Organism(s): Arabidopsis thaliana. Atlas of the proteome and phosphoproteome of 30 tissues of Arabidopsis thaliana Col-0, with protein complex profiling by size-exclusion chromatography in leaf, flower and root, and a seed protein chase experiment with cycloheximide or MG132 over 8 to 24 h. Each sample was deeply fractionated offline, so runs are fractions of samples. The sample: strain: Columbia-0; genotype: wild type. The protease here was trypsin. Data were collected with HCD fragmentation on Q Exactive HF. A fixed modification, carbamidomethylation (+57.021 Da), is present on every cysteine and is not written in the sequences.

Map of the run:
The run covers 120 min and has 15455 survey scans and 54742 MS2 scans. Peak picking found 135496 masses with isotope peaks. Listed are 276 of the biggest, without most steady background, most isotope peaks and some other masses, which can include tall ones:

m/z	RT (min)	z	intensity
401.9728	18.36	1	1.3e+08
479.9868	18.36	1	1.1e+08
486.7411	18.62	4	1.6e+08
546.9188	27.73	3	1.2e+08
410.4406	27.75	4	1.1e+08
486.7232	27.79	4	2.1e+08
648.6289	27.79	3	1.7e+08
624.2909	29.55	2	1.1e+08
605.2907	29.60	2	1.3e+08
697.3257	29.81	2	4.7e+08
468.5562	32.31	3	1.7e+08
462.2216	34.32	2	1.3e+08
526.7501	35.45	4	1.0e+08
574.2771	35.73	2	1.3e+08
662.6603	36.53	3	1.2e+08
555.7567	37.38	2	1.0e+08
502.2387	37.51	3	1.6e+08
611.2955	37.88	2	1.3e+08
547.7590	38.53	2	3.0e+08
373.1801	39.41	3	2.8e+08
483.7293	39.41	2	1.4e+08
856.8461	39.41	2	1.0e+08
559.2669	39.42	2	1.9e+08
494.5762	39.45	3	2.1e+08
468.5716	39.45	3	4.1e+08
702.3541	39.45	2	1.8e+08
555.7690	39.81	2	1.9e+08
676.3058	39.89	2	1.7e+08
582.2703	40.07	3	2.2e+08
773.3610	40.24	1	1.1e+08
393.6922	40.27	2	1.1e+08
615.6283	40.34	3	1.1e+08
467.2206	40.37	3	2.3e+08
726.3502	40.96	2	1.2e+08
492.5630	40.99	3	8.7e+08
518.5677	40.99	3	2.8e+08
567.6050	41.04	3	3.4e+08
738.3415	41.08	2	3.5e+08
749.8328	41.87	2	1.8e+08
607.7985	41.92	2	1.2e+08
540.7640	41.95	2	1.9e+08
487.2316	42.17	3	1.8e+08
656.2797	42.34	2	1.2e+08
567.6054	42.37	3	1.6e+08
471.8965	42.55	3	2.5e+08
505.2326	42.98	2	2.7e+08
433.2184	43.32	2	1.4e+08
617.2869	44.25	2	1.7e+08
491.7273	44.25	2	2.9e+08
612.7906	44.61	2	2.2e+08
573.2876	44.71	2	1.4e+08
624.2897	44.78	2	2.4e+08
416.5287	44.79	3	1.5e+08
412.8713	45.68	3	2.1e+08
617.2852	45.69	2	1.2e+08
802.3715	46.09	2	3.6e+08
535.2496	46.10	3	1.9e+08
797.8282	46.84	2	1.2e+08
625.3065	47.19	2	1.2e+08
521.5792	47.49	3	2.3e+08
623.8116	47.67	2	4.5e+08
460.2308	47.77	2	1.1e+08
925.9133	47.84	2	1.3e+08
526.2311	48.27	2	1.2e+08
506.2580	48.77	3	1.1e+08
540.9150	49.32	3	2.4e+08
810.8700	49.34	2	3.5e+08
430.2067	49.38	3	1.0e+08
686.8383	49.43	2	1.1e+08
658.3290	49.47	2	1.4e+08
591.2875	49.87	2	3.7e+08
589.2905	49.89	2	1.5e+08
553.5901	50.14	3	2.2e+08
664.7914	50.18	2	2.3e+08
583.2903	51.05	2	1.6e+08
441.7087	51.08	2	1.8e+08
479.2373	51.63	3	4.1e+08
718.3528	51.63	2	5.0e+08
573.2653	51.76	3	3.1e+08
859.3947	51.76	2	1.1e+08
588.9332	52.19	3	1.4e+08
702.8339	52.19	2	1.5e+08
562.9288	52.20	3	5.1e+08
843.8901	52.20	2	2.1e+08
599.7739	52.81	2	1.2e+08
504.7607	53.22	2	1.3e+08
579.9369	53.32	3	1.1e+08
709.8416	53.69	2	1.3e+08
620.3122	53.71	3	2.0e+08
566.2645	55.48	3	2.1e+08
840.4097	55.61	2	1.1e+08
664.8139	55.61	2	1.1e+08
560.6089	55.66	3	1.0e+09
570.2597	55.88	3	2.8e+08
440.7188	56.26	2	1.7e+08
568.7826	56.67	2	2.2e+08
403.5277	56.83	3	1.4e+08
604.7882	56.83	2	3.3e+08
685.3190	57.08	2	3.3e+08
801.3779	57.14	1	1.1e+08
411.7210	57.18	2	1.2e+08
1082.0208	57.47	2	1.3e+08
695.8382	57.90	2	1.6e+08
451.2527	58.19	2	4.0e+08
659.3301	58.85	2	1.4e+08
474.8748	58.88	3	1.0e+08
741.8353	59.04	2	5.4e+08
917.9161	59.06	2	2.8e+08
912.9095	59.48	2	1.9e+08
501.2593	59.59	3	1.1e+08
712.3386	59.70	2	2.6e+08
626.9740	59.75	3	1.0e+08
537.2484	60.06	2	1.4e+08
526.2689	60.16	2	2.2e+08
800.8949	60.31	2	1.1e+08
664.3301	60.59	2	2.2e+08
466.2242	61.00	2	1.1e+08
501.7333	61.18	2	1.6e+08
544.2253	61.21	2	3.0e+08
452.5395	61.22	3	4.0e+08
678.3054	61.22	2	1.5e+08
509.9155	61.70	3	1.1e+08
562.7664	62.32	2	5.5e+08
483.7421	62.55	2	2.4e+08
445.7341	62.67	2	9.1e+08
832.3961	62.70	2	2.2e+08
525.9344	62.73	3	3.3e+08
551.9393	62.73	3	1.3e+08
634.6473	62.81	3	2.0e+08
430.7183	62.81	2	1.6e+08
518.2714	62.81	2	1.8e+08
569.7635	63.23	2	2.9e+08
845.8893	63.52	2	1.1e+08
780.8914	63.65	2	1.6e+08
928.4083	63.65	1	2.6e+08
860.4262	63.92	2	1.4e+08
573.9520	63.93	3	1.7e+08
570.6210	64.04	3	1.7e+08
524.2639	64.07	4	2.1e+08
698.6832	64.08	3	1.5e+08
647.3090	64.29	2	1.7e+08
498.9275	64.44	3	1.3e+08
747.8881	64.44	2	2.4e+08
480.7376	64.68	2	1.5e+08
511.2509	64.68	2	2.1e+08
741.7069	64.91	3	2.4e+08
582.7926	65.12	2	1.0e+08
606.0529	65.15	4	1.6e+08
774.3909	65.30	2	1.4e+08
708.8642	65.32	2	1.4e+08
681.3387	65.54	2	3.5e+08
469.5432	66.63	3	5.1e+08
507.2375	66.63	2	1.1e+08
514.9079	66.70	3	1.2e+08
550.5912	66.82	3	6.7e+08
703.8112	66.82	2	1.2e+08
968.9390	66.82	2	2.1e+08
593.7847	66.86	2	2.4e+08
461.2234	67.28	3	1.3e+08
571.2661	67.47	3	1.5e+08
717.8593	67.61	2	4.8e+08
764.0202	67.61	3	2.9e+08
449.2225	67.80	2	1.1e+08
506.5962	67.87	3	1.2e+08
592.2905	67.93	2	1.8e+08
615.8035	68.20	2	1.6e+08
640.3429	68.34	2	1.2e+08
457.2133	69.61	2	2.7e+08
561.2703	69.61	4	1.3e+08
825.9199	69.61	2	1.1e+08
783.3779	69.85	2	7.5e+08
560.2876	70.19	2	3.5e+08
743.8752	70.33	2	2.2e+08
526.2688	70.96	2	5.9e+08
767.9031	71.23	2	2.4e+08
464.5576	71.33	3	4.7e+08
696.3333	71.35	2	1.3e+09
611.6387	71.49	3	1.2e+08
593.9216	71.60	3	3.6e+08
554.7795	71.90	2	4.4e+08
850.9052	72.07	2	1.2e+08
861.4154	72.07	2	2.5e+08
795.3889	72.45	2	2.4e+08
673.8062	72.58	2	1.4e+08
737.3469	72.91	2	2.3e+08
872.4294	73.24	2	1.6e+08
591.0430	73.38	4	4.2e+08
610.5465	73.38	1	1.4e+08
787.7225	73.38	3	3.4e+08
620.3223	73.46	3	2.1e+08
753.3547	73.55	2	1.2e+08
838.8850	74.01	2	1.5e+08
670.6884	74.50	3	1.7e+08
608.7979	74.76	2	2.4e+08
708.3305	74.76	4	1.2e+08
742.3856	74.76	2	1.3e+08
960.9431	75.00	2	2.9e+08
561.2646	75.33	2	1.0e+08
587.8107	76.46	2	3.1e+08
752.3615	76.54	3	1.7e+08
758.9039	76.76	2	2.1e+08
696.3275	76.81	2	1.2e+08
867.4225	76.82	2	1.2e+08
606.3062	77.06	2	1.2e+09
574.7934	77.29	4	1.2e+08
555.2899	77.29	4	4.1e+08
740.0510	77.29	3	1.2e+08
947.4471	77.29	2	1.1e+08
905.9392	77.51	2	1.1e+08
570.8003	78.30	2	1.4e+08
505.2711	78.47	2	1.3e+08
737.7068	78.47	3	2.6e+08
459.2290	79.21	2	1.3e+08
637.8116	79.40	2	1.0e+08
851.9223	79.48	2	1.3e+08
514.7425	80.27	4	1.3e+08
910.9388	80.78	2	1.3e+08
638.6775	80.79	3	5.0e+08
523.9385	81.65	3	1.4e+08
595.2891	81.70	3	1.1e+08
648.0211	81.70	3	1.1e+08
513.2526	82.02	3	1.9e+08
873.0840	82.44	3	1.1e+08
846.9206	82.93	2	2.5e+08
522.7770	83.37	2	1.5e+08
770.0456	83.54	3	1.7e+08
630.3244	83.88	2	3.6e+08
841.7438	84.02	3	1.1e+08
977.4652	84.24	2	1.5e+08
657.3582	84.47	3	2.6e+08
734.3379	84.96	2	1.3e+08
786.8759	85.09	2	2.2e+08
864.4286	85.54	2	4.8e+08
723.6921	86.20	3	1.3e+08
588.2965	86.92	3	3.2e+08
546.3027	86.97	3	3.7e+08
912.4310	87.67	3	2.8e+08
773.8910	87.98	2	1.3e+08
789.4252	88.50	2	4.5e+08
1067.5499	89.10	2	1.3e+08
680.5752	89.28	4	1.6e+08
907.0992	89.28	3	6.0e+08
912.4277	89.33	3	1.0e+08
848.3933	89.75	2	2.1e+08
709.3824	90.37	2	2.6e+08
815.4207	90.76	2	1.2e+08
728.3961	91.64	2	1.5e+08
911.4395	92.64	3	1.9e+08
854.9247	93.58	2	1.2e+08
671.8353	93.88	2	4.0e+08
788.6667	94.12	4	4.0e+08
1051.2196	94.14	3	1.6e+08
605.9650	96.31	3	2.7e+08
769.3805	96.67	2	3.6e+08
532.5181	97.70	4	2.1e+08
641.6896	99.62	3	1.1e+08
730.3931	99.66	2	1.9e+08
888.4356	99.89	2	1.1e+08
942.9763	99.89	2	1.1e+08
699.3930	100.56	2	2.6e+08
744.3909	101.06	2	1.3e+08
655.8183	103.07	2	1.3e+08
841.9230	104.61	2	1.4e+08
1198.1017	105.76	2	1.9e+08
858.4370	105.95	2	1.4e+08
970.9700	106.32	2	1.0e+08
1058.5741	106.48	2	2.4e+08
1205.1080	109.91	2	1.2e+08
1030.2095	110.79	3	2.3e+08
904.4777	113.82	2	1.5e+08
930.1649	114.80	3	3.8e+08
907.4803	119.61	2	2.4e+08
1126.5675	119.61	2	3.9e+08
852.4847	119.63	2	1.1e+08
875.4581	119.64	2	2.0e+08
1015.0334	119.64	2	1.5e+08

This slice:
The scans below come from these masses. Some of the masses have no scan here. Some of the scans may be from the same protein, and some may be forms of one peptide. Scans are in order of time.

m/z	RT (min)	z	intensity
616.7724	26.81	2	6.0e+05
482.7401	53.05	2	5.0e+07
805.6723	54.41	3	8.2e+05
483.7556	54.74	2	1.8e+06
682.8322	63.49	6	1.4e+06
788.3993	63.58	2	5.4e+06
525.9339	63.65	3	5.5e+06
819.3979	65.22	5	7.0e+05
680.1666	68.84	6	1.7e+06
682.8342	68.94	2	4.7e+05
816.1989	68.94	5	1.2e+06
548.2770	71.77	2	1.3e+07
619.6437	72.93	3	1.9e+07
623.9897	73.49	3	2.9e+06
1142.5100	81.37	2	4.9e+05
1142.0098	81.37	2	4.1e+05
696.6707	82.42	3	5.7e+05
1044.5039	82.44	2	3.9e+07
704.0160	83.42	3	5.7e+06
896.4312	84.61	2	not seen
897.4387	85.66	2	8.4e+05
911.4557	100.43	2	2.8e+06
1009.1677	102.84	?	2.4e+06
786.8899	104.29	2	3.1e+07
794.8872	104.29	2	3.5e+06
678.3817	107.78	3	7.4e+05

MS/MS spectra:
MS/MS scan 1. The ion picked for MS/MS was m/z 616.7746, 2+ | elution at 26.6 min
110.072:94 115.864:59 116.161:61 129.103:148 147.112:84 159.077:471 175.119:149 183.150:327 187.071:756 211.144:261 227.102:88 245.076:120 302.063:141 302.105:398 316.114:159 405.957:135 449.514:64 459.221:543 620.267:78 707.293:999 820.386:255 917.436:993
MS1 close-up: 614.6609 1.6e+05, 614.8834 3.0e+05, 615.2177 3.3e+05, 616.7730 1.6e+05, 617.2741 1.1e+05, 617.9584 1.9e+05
Match: DAEPISSENDR (99%)
Fragment assignments:
- y6, 707.293
- y8, 917.436
- b2, 187.071
- y8²⁺, 459.221
- a2, 159.077
- internal PI-CO, 183.150
- internal PI, 211.144
- y7, 820.386
- b3, 316.114
- y1, 175.119
- internal EP, 227.102
- y5, 620.267

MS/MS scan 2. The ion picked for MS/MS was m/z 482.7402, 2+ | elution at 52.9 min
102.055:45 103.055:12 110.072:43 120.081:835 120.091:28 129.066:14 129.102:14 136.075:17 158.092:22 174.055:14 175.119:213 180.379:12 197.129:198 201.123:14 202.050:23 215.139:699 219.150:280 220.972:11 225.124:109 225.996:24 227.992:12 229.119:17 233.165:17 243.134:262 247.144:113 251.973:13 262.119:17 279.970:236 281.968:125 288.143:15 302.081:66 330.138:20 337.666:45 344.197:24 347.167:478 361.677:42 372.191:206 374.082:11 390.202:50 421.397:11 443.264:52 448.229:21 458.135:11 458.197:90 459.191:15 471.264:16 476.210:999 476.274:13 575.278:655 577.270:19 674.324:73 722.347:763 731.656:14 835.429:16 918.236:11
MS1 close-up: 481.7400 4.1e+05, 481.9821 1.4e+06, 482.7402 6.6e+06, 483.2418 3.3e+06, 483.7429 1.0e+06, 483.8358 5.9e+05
Match: ELFVEGDR (99%)
Fragment assignments:
- y4, 476.210
- imm F, 120.081
- y6, 722.347
- a2, 215.139
- y5, 575.278
- y3, 347.167
- internal FV-CO, 219.150
- b2, 243.134
- y1, 175.119
- b3-H2O, 372.191
- internal FV, 247.144
- b2-H2O, 225.124
- y4-H2O, 458.197
- b3, 390.202
- a1, 102.055
- y6²⁺, 361.677
- y1-NH3, 158.092
- y3-NH3, 330.138
- internal VE, 229.119
- y7, 835.429
- b4-H2O, 471.264
- y5²⁺, 288.143
- internal VE-CO, 201.123

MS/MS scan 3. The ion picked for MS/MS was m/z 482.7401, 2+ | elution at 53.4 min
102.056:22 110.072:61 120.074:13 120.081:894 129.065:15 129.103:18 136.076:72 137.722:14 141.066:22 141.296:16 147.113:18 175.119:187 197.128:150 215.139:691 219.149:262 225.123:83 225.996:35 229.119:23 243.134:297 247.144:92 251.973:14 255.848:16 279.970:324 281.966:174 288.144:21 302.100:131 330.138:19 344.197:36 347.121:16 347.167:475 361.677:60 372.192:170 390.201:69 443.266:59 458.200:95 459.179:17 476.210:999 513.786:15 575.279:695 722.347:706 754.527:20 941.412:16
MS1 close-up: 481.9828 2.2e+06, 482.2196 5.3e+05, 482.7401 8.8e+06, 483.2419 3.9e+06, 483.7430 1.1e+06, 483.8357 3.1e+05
The same precursor as scan 2. Shared peaks include scan 2's b3, y1, y3, y4, y5, y5²⁺, y6 and y6²⁺.
Match: ELFVEGDR (99%)
Fragment assignments:
- y4, 476.210
- imm F, 120.081
- y6, 722.347
- y5, 575.279
- a2, 215.139
- y3, 347.167
- b2, 243.134
- internal FV-CO, 219.149
- y1, 175.119
- b3-H2O, 372.192
- internal EGD, 302.100
- y4-H2O, 458.200
- internal FV, 247.144
- b2-H2O, 225.123
- b3, 390.201
- y6²⁺, 361.677
- internal VE, 229.119
- a1, 102.056
- y5²⁺, 288.144
- y3-NH3, 330.138

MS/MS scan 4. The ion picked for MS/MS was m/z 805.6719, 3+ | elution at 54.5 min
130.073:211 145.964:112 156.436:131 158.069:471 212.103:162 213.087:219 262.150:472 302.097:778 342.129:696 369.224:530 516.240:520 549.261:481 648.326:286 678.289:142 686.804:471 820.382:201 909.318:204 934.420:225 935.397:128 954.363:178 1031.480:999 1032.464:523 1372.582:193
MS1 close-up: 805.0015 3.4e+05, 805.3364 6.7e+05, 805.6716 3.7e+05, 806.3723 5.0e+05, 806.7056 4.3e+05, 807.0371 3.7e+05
Match: unknown

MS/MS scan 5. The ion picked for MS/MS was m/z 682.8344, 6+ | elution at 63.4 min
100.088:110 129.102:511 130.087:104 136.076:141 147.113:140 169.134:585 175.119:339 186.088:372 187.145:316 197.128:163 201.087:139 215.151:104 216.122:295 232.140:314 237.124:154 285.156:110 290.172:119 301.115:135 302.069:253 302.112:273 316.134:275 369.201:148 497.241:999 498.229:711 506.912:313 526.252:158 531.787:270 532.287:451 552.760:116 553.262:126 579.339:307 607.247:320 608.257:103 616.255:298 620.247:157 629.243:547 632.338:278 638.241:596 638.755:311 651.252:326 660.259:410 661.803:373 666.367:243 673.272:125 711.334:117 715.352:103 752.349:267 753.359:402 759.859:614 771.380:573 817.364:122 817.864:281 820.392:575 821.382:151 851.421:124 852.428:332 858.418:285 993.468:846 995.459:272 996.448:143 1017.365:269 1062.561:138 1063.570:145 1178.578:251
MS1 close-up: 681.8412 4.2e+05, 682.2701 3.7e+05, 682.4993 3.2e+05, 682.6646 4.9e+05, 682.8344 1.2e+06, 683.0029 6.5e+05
Match: TLSKYEEMNKPSAPLTSHEPAM[Oxidation]IPVAEEPDDSPIHGR picked at isotope +2 (45%); or TLSKYEEM[Oxidation]NKPSAPLTSHEPAMIPVAEEPDDSPIHGR picked at isotope +2 (40%)
Fragment assignments (first sequence):
- y9²⁺, 497.241
- y9, 993.468
- y14²⁺, 759.859
- b22³⁺, 820.392
- b21³⁺, 771.380
- y12²⁺, 661.803
- y1, 175.119
- b7 M+1, 852.428
- a2, 187.145
- y2, 232.140
- y14³⁺, 506.912
- y5, 579.339
- internal PAM[Oxidation], 316.134
- y6, 666.367
- b2-H2O, 197.128
- b14³⁺, 526.252
- y3, 369.201
- imm Y, 136.076
- y10-H2O²⁺ M+1, 553.262
- b7, 851.421
- y5²⁺, 290.172
- y13²⁺, 711.334
- y10-H2O²⁺, 552.760
- b19³⁺, 715.352

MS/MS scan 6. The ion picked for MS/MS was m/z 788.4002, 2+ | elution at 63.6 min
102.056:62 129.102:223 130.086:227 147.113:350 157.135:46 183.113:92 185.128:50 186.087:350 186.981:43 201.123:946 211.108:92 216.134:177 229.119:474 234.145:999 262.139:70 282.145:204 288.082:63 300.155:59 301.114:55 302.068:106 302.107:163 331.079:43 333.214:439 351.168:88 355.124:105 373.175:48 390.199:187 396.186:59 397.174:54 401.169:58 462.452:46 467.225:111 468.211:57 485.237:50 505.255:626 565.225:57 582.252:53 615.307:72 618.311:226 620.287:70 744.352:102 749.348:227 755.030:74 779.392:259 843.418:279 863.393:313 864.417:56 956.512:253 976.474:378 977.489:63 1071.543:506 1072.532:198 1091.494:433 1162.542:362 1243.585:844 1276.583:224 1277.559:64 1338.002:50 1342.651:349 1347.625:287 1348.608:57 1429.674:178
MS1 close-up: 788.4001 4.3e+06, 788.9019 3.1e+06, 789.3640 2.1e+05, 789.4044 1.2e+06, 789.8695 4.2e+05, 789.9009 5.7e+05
Match: SREIEEVLDGDVSK (99%)
Fragment assignments:
- y2, 234.145
- b11, 1243.585
- y5, 505.255
- b9, 1071.543
- y3, 333.214
- y1, 147.113
- b12, 1342.651
- b7, 843.418
- prec-H2O²⁺, 779.392
- b8, 956.512
- y1-NH3, 130.086
- y1-H2O, 129.102
- y10-H2O, 1072.532
- b13, 1429.674
- y2-H2O, 216.134
- b6, 744.352
- b5, 615.307
- y6, 620.287
- internal DGD, 288.082
- imm E, 102.056
- internal LDGD, 401.169
Apparently also in the isolation window: EVANADLNMIDQDK, 2+, precursor 788.37. Ions: b2 229.119, y2 262.139, b3 300.155, y3 390.199, b5 485.237, y5 618.311, y6 749.348, y7 863.393, y8 976.474, y10 1162.542, y11 1276.583, y12 1347.625

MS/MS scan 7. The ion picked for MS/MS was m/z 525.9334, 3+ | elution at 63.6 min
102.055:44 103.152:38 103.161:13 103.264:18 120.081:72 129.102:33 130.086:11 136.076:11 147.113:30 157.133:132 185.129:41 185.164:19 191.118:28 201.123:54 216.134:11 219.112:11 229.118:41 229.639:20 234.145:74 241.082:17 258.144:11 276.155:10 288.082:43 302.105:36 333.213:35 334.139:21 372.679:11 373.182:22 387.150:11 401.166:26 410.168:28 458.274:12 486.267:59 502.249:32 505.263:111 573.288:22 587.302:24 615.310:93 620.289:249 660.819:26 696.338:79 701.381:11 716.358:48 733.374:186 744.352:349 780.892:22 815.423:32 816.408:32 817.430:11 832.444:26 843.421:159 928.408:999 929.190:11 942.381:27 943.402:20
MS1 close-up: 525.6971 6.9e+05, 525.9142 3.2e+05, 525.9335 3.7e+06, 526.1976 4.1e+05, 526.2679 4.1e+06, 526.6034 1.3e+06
Same neutral mass as scan 6, in a different charge state and at about the same time. Recurring here: scan 6's b5, b6, b7, y1, y2, y3, y5 and y6.
Match: SREIEEVLDGDVSK (99%)
Fragment assignments:
- b6, 744.352
- y6, 620.289
- y7, 733.374
- b7, 843.421
- y5, 505.263
- b5, 615.310
- y2, 234.145
- b4, 486.267
- internal EV-CO, 201.123
- a6, 716.358
- imm E, 102.055
- internal DGD, 288.082
- internal EV, 229.118
- y3, 333.213
- y1-H2O, 129.102
- y8-NH3, 815.423
- y1, 147.113
- internal LDGD, 401.166
- y8, 832.444
- b3, 373.182
- a4, 458.274
- y1-NH3, 130.086
- y2-H2O, 216.134
- b6²⁺, 372.679
- internal DGDV, 387.150
Apparently also in the isolation window: AIAFDEIDKAPEEK, 3+, precursor 525.93. Ions: b2 185.129, y2 276.155, y4 502.249, y5 573.288, y6 701.381, y7 816.408

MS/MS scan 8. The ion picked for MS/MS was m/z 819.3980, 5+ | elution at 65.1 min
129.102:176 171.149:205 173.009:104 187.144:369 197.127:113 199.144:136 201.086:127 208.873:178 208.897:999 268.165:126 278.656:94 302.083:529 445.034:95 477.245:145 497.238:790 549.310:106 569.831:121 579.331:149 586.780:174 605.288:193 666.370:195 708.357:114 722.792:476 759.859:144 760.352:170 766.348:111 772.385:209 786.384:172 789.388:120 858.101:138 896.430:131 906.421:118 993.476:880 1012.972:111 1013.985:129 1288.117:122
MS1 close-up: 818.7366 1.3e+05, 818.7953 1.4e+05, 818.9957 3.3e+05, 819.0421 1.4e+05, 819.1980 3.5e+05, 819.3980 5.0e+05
Match: TLSKYEEM[Oxidation]NKPSAPLTSHEPAMIPVAEEPDDSPIHGR picked at isotope +3 (30%); or TLSKYEEMNKPSAPLTSHEPAM[Oxidation]IPVAEEPDDSPIHGR picked at isotope +3 (30%)
Fragment assignments (first sequence):
- y9, 993.476
- y9²⁺, 497.238
- a2, 187.144
- y6, 666.370
- y5, 579.331
- y14²⁺, 759.859
- b23³⁺, 858.101
- y8, 896.430
- internal PVA, 268.165
- b2-H2O, 197.127

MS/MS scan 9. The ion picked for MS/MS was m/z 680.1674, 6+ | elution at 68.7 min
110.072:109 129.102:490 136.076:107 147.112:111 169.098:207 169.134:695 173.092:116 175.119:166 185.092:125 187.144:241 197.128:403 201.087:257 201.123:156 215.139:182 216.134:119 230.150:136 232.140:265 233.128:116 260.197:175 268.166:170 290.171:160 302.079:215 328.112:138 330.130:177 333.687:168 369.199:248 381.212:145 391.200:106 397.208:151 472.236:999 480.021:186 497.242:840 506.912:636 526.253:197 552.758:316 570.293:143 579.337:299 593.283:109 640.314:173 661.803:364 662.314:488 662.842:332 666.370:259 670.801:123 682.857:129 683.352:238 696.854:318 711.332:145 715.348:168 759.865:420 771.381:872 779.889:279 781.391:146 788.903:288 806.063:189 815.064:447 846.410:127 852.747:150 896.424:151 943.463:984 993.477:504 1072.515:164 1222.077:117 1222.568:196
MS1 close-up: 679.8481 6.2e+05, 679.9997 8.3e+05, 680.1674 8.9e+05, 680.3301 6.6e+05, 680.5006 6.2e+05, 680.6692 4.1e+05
Match: TLSKYEEMNKPSAPLTSHEPAMIPVAEEPDDSPIHGR picked at isotope +2 (90%)
Fragment assignments:
- b21³⁺, 771.381
- y9²⁺, 497.242
- y14³⁺, 506.912
- y9, 993.477
- b22³⁺, 815.064
- y14²⁺, 759.865
- b2-H2O, 197.128
- y12²⁺, 661.803
- y10-H2O²⁺, 552.758
- y5, 579.337
- b14-H2O²⁺, 779.889
- y2, 232.140
- y6, 666.370
- internal AE, 201.087
- y3, 369.199
- a2, 187.144
- internal AP, 169.098
- b14³⁺, 526.253
- b2, 215.139
- internal AEE, 330.130
- internal PVA, 268.166
- b19³⁺, 715.348
- y6²⁺, 333.687
- y1, 175.119
- b19²⁺, 1072.515
- y5²⁺, 290.171
- internal LS, 201.123
- internal PVAE, 397.208
- y8, 896.424
- b23³⁺, 852.747
- y7, 781.391
- y13²⁺, 711.332
- internal PDD, 328.112
- internal PS, 185.092
- internal SK, 216.134
- b22²⁺, 1222.077
- internal AE-CO, 173.092
- y4-NH3²⁺, 233.128
- imm H, 110.072
- imm Y, 136.076
- y7²⁺, 391.200

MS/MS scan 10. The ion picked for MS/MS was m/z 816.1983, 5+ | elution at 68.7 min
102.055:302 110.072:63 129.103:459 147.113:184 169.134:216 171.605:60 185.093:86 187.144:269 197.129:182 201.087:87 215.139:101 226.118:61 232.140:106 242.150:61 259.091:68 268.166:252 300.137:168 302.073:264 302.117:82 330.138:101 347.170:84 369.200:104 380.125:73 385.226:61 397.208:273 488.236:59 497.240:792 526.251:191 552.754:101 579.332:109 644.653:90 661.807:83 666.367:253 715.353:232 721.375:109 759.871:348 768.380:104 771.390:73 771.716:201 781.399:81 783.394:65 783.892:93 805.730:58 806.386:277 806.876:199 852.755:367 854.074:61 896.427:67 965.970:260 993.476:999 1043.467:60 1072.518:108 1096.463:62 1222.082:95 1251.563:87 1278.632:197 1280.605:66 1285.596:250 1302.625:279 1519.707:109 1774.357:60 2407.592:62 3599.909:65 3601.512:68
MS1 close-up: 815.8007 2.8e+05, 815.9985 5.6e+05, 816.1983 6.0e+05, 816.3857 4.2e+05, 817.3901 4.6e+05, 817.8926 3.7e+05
Match: TLSKYEEMNKPSAPLTSHEPAMIPVAEEPDDSPIHGR picked at isotope +3 (90%)
Fragment assignments:
- y9, 993.476
- y9²⁺, 497.240
- b23³⁺, 852.755
- y14²⁺, 759.871
- imm E, 102.055
- internal PVAE, 397.208
- a2, 187.144
- y18²⁺, 965.970
- y6, 666.367
- internal PVA, 268.166
- b19³⁺, 715.353
- b23²⁺, 1278.632
- b14³⁺, 526.251
- b2-H2O, 197.129
- internal PAM, 300.137
- y5, 579.332
- b19²⁺, 1072.518
- y2, 232.140
- y3, 369.200
- y10-H2O²⁺, 552.754
- b2, 215.139
- b22²⁺, 1222.082
- y11, 1251.563
- internal AE, 201.087
- internal PS, 185.093
- y12²⁺, 661.807
- y7, 781.399
- b21³⁺, 771.390
- internal EE, 259.091
- y8, 896.427
- imm H, 110.072
- y9-H2O²⁺, 488.236

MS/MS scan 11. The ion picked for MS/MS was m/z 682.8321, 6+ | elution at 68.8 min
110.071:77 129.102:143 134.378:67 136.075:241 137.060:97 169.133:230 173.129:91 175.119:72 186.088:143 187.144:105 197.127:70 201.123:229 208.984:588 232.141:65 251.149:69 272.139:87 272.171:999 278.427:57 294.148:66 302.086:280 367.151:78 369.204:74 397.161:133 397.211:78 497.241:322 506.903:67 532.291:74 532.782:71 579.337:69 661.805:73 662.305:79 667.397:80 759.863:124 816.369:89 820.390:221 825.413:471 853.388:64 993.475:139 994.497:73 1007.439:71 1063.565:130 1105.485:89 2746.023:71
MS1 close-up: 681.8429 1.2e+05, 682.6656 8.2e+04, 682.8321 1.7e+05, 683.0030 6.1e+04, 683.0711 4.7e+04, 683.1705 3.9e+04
Match: TLSKYEEM[Oxidation]NKPSAPLTSHEPAMIPVAEEPDDSPIHGR picked at isotope +2 (30%); or TLSKYEEMNKPSAPLTSHEPAM[Oxidation]IPVAEEPDDSPIHGR picked at isotope +2 (25%)
Fragment assignments (first sequence):
- y9²⁺, 497.241
- imm Y, 136.075
- b22³⁺, 820.390
- y9, 993.475
- y14²⁺, 759.863
- a2, 187.144
- y10-NH3, 1105.485
- y12²⁺ M+1, 662.305
- internal PVAE, 397.211
- imm H, 110.071
- y12²⁺, 661.805
- y1, 175.119
- b2-H2O, 197.127
- y5, 579.337
- y2, 232.141

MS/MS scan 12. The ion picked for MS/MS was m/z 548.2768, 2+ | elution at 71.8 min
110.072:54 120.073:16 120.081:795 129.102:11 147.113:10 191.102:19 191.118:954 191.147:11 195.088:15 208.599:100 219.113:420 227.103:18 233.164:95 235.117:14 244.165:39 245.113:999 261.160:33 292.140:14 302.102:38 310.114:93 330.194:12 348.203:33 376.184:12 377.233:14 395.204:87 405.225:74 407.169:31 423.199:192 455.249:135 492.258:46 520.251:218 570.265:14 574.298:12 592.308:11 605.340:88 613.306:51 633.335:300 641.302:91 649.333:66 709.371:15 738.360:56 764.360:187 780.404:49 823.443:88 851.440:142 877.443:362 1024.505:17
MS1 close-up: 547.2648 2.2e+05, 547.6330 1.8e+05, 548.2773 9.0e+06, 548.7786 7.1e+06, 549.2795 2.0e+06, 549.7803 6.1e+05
Match: AFLDQLCTK (75%)
Fragment assignments:
- a2, 191.118
- imm F, 120.081
- b2, 219.113
- y7, 877.443
- y6, 764.360
- internal FL-CO, 233.164
- y5, 649.333
- internal FL, 261.160
- y8, 1024.505
- internal FLD, 376.184
- y1-H2O, 129.102
- y1, 147.113

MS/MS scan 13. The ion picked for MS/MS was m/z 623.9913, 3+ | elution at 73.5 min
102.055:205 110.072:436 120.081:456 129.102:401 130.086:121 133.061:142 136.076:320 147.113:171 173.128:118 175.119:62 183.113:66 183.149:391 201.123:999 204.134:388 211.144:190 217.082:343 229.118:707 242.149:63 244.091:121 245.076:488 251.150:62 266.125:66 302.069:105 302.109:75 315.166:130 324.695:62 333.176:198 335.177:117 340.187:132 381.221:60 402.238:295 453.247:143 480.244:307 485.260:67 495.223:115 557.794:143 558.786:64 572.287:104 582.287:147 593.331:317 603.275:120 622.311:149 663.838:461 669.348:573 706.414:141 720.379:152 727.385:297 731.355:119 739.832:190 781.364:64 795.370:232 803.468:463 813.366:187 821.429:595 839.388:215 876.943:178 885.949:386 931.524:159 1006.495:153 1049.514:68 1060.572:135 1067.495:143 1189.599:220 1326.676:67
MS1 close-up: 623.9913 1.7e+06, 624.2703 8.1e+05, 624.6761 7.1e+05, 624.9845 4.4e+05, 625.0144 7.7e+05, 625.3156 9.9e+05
Match: VETTIHEEGAPLLFEGK (99%)
Fragment assignments:
- a2, 201.123
- b2, 229.118
- y15²⁺, 821.429
- y7, 803.468
- y12²⁺, 663.838
- imm F, 120.081
- imm H, 110.072
- y1-H2O, 129.102
- internal PL-CO, 183.149
- y2, 204.134
- y16²⁺, 885.949
- y5, 593.331
- y4, 480.244
- y7²⁺, 402.238
- y11, 1189.599
- imm E, 102.055
- y3, 333.176
- internal PL, 211.144
- y16-H2O²⁺, 876.943
- y1, 147.113
- y9, 931.524
- y13²⁺, 720.379
- b10, 1067.495
- internal TTIH, 453.247
- y6, 706.414
- y10, 1060.572
- y3-H2O, 315.166
- y1-NH3, 130.086
- y12, 1326.676
- internal IH, 251.150

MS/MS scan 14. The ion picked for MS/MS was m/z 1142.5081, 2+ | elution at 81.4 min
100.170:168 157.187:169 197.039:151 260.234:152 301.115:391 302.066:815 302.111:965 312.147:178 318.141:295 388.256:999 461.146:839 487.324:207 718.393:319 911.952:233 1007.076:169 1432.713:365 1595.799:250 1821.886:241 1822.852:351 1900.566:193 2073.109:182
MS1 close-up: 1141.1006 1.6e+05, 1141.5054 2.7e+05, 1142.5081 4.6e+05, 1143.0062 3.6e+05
Match: DGQCPEYSGEEQAICAVGLAK picked at isotope +2 (90%)
Fragment assignments:
- y4, 388.256
- b4, 461.146
- b3, 301.115
- y14, 1432.713
- y7, 718.393
- y17, 1821.886
- y5, 487.324

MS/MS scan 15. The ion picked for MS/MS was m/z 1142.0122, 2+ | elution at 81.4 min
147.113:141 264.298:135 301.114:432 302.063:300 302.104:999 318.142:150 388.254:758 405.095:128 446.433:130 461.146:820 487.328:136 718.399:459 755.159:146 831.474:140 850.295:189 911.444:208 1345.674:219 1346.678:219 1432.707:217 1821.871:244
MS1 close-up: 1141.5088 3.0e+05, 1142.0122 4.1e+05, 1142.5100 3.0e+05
Match: DGQCPEYSGEEQAICAVGLAK picked at isotope +1 (90%)
Fragment assignments:
- b4, 461.146
- y4, 388.254
- y7, 718.399
- b3, 301.114
- y17, 1821.871
- y13 M+1, 1346.678
- y13, 1345.674
- y14, 1432.707
- y17²⁺, 911.444
- b7, 850.295
- y1, 147.113
- y8, 831.474
- y5, 487.328

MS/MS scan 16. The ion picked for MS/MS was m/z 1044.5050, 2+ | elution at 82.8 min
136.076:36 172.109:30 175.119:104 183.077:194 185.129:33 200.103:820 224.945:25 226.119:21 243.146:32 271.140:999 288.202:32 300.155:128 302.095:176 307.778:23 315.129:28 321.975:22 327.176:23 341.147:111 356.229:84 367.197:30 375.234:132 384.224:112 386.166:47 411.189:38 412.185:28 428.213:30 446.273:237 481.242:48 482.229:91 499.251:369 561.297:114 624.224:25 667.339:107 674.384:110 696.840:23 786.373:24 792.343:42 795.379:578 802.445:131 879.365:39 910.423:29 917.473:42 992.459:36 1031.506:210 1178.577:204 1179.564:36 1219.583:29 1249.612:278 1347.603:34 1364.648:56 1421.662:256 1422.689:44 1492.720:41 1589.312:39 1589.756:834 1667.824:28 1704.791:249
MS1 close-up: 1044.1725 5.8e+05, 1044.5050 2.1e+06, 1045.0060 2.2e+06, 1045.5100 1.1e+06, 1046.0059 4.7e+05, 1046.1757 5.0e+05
Match: AQALDPAGDAFNDQLDASIR (99%)
Fragment assignments:
- b3, 271.140
- y15, 1589.756
- b2, 200.103
- y15²⁺, 795.379
- b5, 499.251
- y11, 1249.612
- y13, 1421.662
- y16, 1704.791
- y4, 446.273
- y9, 1031.506
- y10, 1178.577
- b2-NH3, 183.077
- y3, 375.234
- y7, 802.445
- internal ALD, 300.155
- y5, 561.297
- b4, 384.224
- internal DPAG, 341.147
- y6, 674.384
- b7, 667.339
- y1, 175.119
- b5-NH3, 482.229
- a4, 356.229
- y12, 1364.648
- b5-H2O, 481.242
- y8, 917.473
- y14, 1492.720
- y12-NH3, 1347.603
- internal AL, 185.129
- y2, 288.202
- a3, 243.146
- b4-NH3, 367.197
- internal QALD, 428.213
- a2, 172.109
- b10, 910.423
- internal PAGDA, 412.185
- internal AGDA, 315.129
- y15-H2O²⁺, 786.373
- internal PAG, 226.119

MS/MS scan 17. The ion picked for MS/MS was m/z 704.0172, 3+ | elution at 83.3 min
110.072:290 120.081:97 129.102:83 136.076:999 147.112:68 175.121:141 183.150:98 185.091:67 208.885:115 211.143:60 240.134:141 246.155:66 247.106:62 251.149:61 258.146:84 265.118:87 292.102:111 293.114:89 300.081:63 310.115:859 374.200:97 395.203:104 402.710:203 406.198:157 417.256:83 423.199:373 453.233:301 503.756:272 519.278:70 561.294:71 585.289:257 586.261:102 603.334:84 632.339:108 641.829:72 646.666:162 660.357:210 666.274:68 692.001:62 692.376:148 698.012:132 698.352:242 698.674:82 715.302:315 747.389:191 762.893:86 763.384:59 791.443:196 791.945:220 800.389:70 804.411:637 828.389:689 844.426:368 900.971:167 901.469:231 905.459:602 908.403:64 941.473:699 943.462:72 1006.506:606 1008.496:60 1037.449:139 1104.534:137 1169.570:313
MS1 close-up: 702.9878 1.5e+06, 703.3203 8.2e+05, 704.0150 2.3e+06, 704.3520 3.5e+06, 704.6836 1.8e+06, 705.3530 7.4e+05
Match: DGHIYELLYTTGSGWNKR (99%)
Fragment assignments:
- imm Y, 136.076
- b3, 310.115
- b8, 941.473
- b7, 828.389
- y7, 804.411
- y9, 1006.506
- y8, 905.459
- b4, 423.199
- y14²⁺, 844.426
- b6, 715.302
- y10, 1169.570
- y8²⁺, 453.233
- imm H, 110.072
- y9²⁺, 503.756
- y10²⁺, 585.289
- prec-H2O³⁺ M+1, 698.352
- y15²⁺ M+1, 901.469
- y5, 660.357
- y7²⁺, 402.710
- y6, 747.389
- y15²⁺, 900.971
- y16³⁺, 646.666
- internal IYE, 406.198
- y1, 175.121
- b9, 1104.534
- prec-H2O³⁺, 698.012
- b3-H2O, 292.102
- a4, 395.203
- b5, 586.261
- y6²⁺, 374.200
- internal YE, 293.114
- internal YT, 265.118
- y13²⁺, 762.893
- y4, 603.334
- y3, 417.256
- y11²⁺, 641.829
- a7, 800.389
- internal IYEL, 519.278
- internal YT-H2O, 247.106
- internal HI, 251.149

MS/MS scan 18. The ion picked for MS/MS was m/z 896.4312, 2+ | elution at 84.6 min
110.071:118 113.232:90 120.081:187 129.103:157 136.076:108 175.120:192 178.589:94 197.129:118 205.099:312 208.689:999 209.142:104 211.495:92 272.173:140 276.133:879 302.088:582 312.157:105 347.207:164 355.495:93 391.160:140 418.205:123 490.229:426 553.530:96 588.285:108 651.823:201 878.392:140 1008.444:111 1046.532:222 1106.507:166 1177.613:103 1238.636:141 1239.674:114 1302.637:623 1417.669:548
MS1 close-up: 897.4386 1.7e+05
Match: FGAVDPVVEM[Oxidation]VVDNER (99%)
Fragment assignments:
- b3, 276.133
- y11, 1302.637
- y12, 1417.669
- b5, 490.229
- b2, 205.099
- y11²⁺, 651.823
- y1, 175.120
- imm F, 120.081
- y9, 1106.507
- y11-CH4SO, 1238.636
- y7, 878.392
- y3, 418.205
- internal PV, 197.129
- internal VDP, 312.157

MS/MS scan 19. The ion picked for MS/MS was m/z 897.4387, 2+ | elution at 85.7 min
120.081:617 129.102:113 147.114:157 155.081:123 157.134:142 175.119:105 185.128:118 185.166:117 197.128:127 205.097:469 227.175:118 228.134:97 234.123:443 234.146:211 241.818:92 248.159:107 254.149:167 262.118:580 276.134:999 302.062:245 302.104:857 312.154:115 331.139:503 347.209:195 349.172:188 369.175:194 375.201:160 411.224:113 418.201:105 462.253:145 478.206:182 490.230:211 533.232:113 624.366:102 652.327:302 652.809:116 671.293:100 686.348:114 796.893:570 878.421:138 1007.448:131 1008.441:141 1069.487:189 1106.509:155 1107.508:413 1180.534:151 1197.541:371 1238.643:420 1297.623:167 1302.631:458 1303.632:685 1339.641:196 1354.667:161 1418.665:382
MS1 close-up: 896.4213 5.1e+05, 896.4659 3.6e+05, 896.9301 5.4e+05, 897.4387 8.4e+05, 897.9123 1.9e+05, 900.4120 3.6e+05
Match: FGAVDPVVEM[Oxidation]VVDNER picked at isotope +2 (99%)
Fragment assignments:
- b3, 276.134
- y11 M+1, 1303.632
- imm F, 120.081
- b2, 205.097
- y11, 1302.631
- y11-CH4SO, 1238.643
- y9 M+1, 1107.508
- b5, 490.230
- a4, 347.209
- b4, 375.201
- y9, 1106.509
- y8, 1007.448
- internal VDP, 312.154
- b7, 686.348
- internal VDPV, 411.224
- y4, 533.232
- y1, 175.119
- y3, 418.201
- internal GAV, 228.134

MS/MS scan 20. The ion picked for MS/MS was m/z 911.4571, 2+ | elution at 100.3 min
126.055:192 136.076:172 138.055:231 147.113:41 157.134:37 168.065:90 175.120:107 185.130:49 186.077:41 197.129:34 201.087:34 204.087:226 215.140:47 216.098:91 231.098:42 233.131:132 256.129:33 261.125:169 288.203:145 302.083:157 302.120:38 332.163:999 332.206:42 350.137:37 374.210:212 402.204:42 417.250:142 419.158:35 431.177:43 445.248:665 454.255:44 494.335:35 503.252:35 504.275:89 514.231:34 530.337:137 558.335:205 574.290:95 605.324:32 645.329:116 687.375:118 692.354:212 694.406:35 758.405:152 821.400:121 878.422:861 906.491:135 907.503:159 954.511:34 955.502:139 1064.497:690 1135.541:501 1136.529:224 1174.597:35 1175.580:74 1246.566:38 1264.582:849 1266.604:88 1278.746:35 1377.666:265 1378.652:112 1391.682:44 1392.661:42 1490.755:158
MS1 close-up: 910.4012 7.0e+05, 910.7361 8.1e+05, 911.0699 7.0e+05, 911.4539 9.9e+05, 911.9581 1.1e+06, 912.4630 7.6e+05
Match: ALM[Oxidation]LIEAWGESTSELR (99%)
Fragment assignments:
- b3, 332.163
- y8, 878.422
- y11, 1264.582
- y9, 1064.497
- b4, 445.248
- y10, 1135.541
- y12, 1377.666
- y6, 692.354
- internal LM[Oxidation]L, 374.210
- b5, 558.335
- internal LM[Oxidation], 261.125
- y13, 1490.755
- b7, 758.405
- y2, 288.203
- y3, 417.250
- a5, 530.337
- internal LM[Oxidation]-CO, 233.131
- y7, 821.400
- b6, 687.375
- y1, 175.120
- y4, 504.275
- b2, 185.130
- y11-H2O, 1246.566
- a2, 157.134
- b5-CH4SO, 494.335
- internal M[Oxidation]LIE, 503.252
- internal EA, 201.087
- y5, 605.324

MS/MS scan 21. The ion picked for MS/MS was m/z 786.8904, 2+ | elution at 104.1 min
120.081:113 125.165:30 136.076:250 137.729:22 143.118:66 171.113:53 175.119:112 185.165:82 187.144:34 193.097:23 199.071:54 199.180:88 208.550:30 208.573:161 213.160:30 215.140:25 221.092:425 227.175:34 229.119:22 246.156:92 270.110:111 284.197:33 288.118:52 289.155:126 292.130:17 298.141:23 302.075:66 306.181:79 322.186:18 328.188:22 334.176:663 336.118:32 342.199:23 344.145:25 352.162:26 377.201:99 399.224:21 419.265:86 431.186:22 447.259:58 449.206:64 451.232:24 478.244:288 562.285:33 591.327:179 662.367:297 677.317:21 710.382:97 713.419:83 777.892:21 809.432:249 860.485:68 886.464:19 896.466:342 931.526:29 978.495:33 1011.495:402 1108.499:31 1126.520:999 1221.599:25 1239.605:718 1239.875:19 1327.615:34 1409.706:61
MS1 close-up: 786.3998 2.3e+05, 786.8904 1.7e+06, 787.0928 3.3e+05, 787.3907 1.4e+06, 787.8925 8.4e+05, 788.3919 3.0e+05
Match: YGILDDSFALTMAR (99%)
Fragment assignments:
- y10, 1126.520
- y11, 1239.605
- b3, 334.176
- b2, 221.092
- y9, 1011.495
- y8, 896.466
- y6, 662.367
- y4, 478.244
- imm Y, 136.076
- y7, 809.432
- y5, 591.327
- imm F, 120.081
- y1, 175.119
- y3, 377.201
- y2, 246.156
- internal IL-CO, 199.180
- a4, 419.265
- a3, 306.181
- internal GI-CO, 143.118
- y13, 1409.706
- b4, 447.259
- internal GI, 171.113
- b12, 1327.615
- internal IL, 227.175
- internal LT-CO, 187.144
- internal GIL, 284.197
- b5, 562.285
- y10-H2O, 1108.499
- y11-H2O, 1221.599
- internal LT, 215.140
- internal LDD, 344.145
- internal ILD, 342.199
- a2, 193.097
- internal LD, 229.119
- internal GILD, 399.224
- prec-H2O²⁺, 777.892
- b6, 677.317

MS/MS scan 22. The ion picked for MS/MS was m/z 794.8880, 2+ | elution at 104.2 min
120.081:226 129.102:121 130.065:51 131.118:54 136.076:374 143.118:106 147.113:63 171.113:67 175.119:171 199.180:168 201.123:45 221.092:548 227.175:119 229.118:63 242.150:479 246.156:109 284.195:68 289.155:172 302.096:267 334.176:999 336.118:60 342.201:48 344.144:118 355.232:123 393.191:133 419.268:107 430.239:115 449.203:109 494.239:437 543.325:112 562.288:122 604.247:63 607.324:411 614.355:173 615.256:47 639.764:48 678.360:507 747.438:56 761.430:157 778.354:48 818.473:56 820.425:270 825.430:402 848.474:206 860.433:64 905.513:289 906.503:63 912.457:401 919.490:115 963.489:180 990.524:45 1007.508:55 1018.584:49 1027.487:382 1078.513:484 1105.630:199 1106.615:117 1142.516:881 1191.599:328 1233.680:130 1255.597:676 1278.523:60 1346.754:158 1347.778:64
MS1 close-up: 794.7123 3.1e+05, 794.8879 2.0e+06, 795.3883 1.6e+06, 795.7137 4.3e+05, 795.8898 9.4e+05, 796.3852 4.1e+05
Against scan 21, the neutral mass is about 16.00 Da heavier. The peaks in common include scan 21's b2, b3, b5, y1 and y2. Shifted by that mass: scan 21's y3 to 393.191, y4 to 494.239, y5 to 607.324, y6 to 678.360, y7 to 825.430.
Match: YGILDDSFALTM[Oxidation]AR (99%)
Fragment assignments:
- b3, 334.176
- y10, 1142.516
- y11, 1255.597
- b2, 221.092
- y6, 678.360
- y10-CH4SO, 1078.513
- y4, 494.239
- y5, 607.324
- y7, 825.430
- y8, 912.457
- y9, 1027.487
- imm Y, 136.076
- y11-CH4SO, 1191.599
- imm F, 120.081
- y9-CH4SO, 963.489
- y1, 175.119
- internal IL-CO, 199.180
- y7-CH4SO, 761.430
- y3, 393.191
- b5, 562.288
- internal IL, 227.175
- internal LDD, 344.144
- y4-CH4SO, 430.239
- y5-CH4SO, 543.325
- y2, 246.156
- internal GI-CO, 143.118
- internal GIL, 284.195
- internal GI, 171.113
- internal LD, 229.118
- internal ILD, 342.201
- internal LD-CO, 201.123

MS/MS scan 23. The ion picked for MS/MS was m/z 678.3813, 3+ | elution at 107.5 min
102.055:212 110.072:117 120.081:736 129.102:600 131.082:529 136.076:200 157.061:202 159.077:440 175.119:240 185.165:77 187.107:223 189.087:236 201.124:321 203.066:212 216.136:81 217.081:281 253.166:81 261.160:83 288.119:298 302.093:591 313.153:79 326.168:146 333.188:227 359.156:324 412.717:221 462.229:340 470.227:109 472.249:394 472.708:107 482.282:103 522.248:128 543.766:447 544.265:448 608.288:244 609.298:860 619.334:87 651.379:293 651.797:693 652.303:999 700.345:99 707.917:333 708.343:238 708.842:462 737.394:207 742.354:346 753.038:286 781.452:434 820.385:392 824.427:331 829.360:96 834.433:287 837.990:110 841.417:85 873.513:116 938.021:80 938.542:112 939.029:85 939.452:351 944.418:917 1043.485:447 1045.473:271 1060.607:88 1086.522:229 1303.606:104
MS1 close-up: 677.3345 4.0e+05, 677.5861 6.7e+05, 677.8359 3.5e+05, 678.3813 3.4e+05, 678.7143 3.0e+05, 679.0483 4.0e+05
Match: SAEALFLLQLLSQHHVAR (99%)
Fragment assignments:
- imm F, 120.081
- a2, 131.082
- b2, 159.077
- y13²⁺, 781.452
- y12²⁺, 707.917
- b4, 359.156
- b3, 288.119
- y11²⁺, 651.379
- y7, 834.433
- y1, 175.119
- imm E, 102.055
- imm H, 110.072
- y15²⁺, 873.513
- y14²⁺, 837.990
- y4, 482.282
- y9, 1060.607
- y5, 619.334
- y16²⁺, 938.021

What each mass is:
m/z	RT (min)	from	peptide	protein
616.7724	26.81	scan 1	DAEPISSENDR	Protein kinase domain-containing protein (A0A654EQ67)
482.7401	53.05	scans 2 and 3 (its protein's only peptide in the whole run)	ELFVEGDR	At3g13150 (rests on one peptide)
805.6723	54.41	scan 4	unknown	-
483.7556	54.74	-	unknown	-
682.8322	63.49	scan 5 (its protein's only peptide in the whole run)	TLSKYEEMNKPSAPLTSHEPAM[Oxidation]IPVAEEPDDSPIHGR picked at isotope +2 (site uncertain)	TOL1 (rests on one peptide)
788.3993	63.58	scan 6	SREIEEVLDGDVSK	MEBL
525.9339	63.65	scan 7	SREIEEVLDGDVSK	MEBL
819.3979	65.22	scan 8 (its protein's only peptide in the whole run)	TLSKYEEM[Oxidation]NKPSAPLTSHEPAMIPVAEEPDDSPIHGR picked at isotope +3 (only a guess)	TOL1, if the peptide is right (rests on one peptide)
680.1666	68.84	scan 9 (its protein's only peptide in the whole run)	TLSKYEEMNKPSAPLTSHEPAMIPVAEEPDDSPIHGR picked at isotope +2	TOL1 (rests on one peptide)
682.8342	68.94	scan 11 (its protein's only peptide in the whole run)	TLSKYEEM[Oxidation]NKPSAPLTSHEPAMIPVAEEPDDSPIHGR picked at isotope +2 (only a guess)	TOL1, if the peptide is right (rests on one peptide)
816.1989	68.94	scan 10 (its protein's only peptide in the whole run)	TLSKYEEMNKPSAPLTSHEPAMIPVAEEPDDSPIHGR picked at isotope +3	TOL1 (rests on one peptide)
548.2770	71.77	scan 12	AFLDQLCTK (uncertain)	hypothetical protein (A0A7G2FLR5) (or a close relative), if the peptide is right
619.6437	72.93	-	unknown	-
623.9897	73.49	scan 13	VETTIHEEGAPLLFEGK	MEBL
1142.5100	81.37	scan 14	DGQCPEYSGEEQAICAVGLAK picked at isotope +2	NUP155
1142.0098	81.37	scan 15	DGQCPEYSGEEQAICAVGLAK picked at isotope +1	NUP155
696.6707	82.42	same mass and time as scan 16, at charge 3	AQALDPAGDAFNDQLDASIR	NUP155
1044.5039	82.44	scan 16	AQALDPAGDAFNDQLDASIR	NUP155
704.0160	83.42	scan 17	DGHIYELLYTTGSGWNKR	NUP155
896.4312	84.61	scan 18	FGAVDPVVEM[Oxidation]VVDNER	NUP155
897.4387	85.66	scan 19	FGAVDPVVEM[Oxidation]VVDNER picked at isotope +2	NUP155
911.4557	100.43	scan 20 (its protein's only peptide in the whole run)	ALM[Oxidation]LIEAWGESTSELR	TOL1 (rests on one peptide)
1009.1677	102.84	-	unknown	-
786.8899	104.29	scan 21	YGILDDSFALTMAR	APM1
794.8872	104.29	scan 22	YGILDDSFALTM[Oxidation]AR	APM1
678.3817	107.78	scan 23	SAEALFLLQLLSQHHVAR	NUP155

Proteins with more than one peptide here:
- Scans 5, 9, 10 and 20: 2 peptides of TOM1-like protein 1 (TOL1, Q9LFL3). These scans cover residues 148-163 and 306-342 of its 407 residues. Scans 8 and 11 may belong here too.
- Scans 6, 7 and 13: 2 peptides of Membrane protein of ER body-like protein (MEBL, Q8LPT3). These scans cover residues 160-173 and 464-480 of its 761 residues.
- Scans 14, 15, 16, 17, 18, 19 and 23: 5 peptides of Nuclear pore complex protein NUP155 (NUP155, F4HXV6). These scans cover residues 111-131, 207-224, 249-264, 797-814 and 950-969 of its 1464 residues.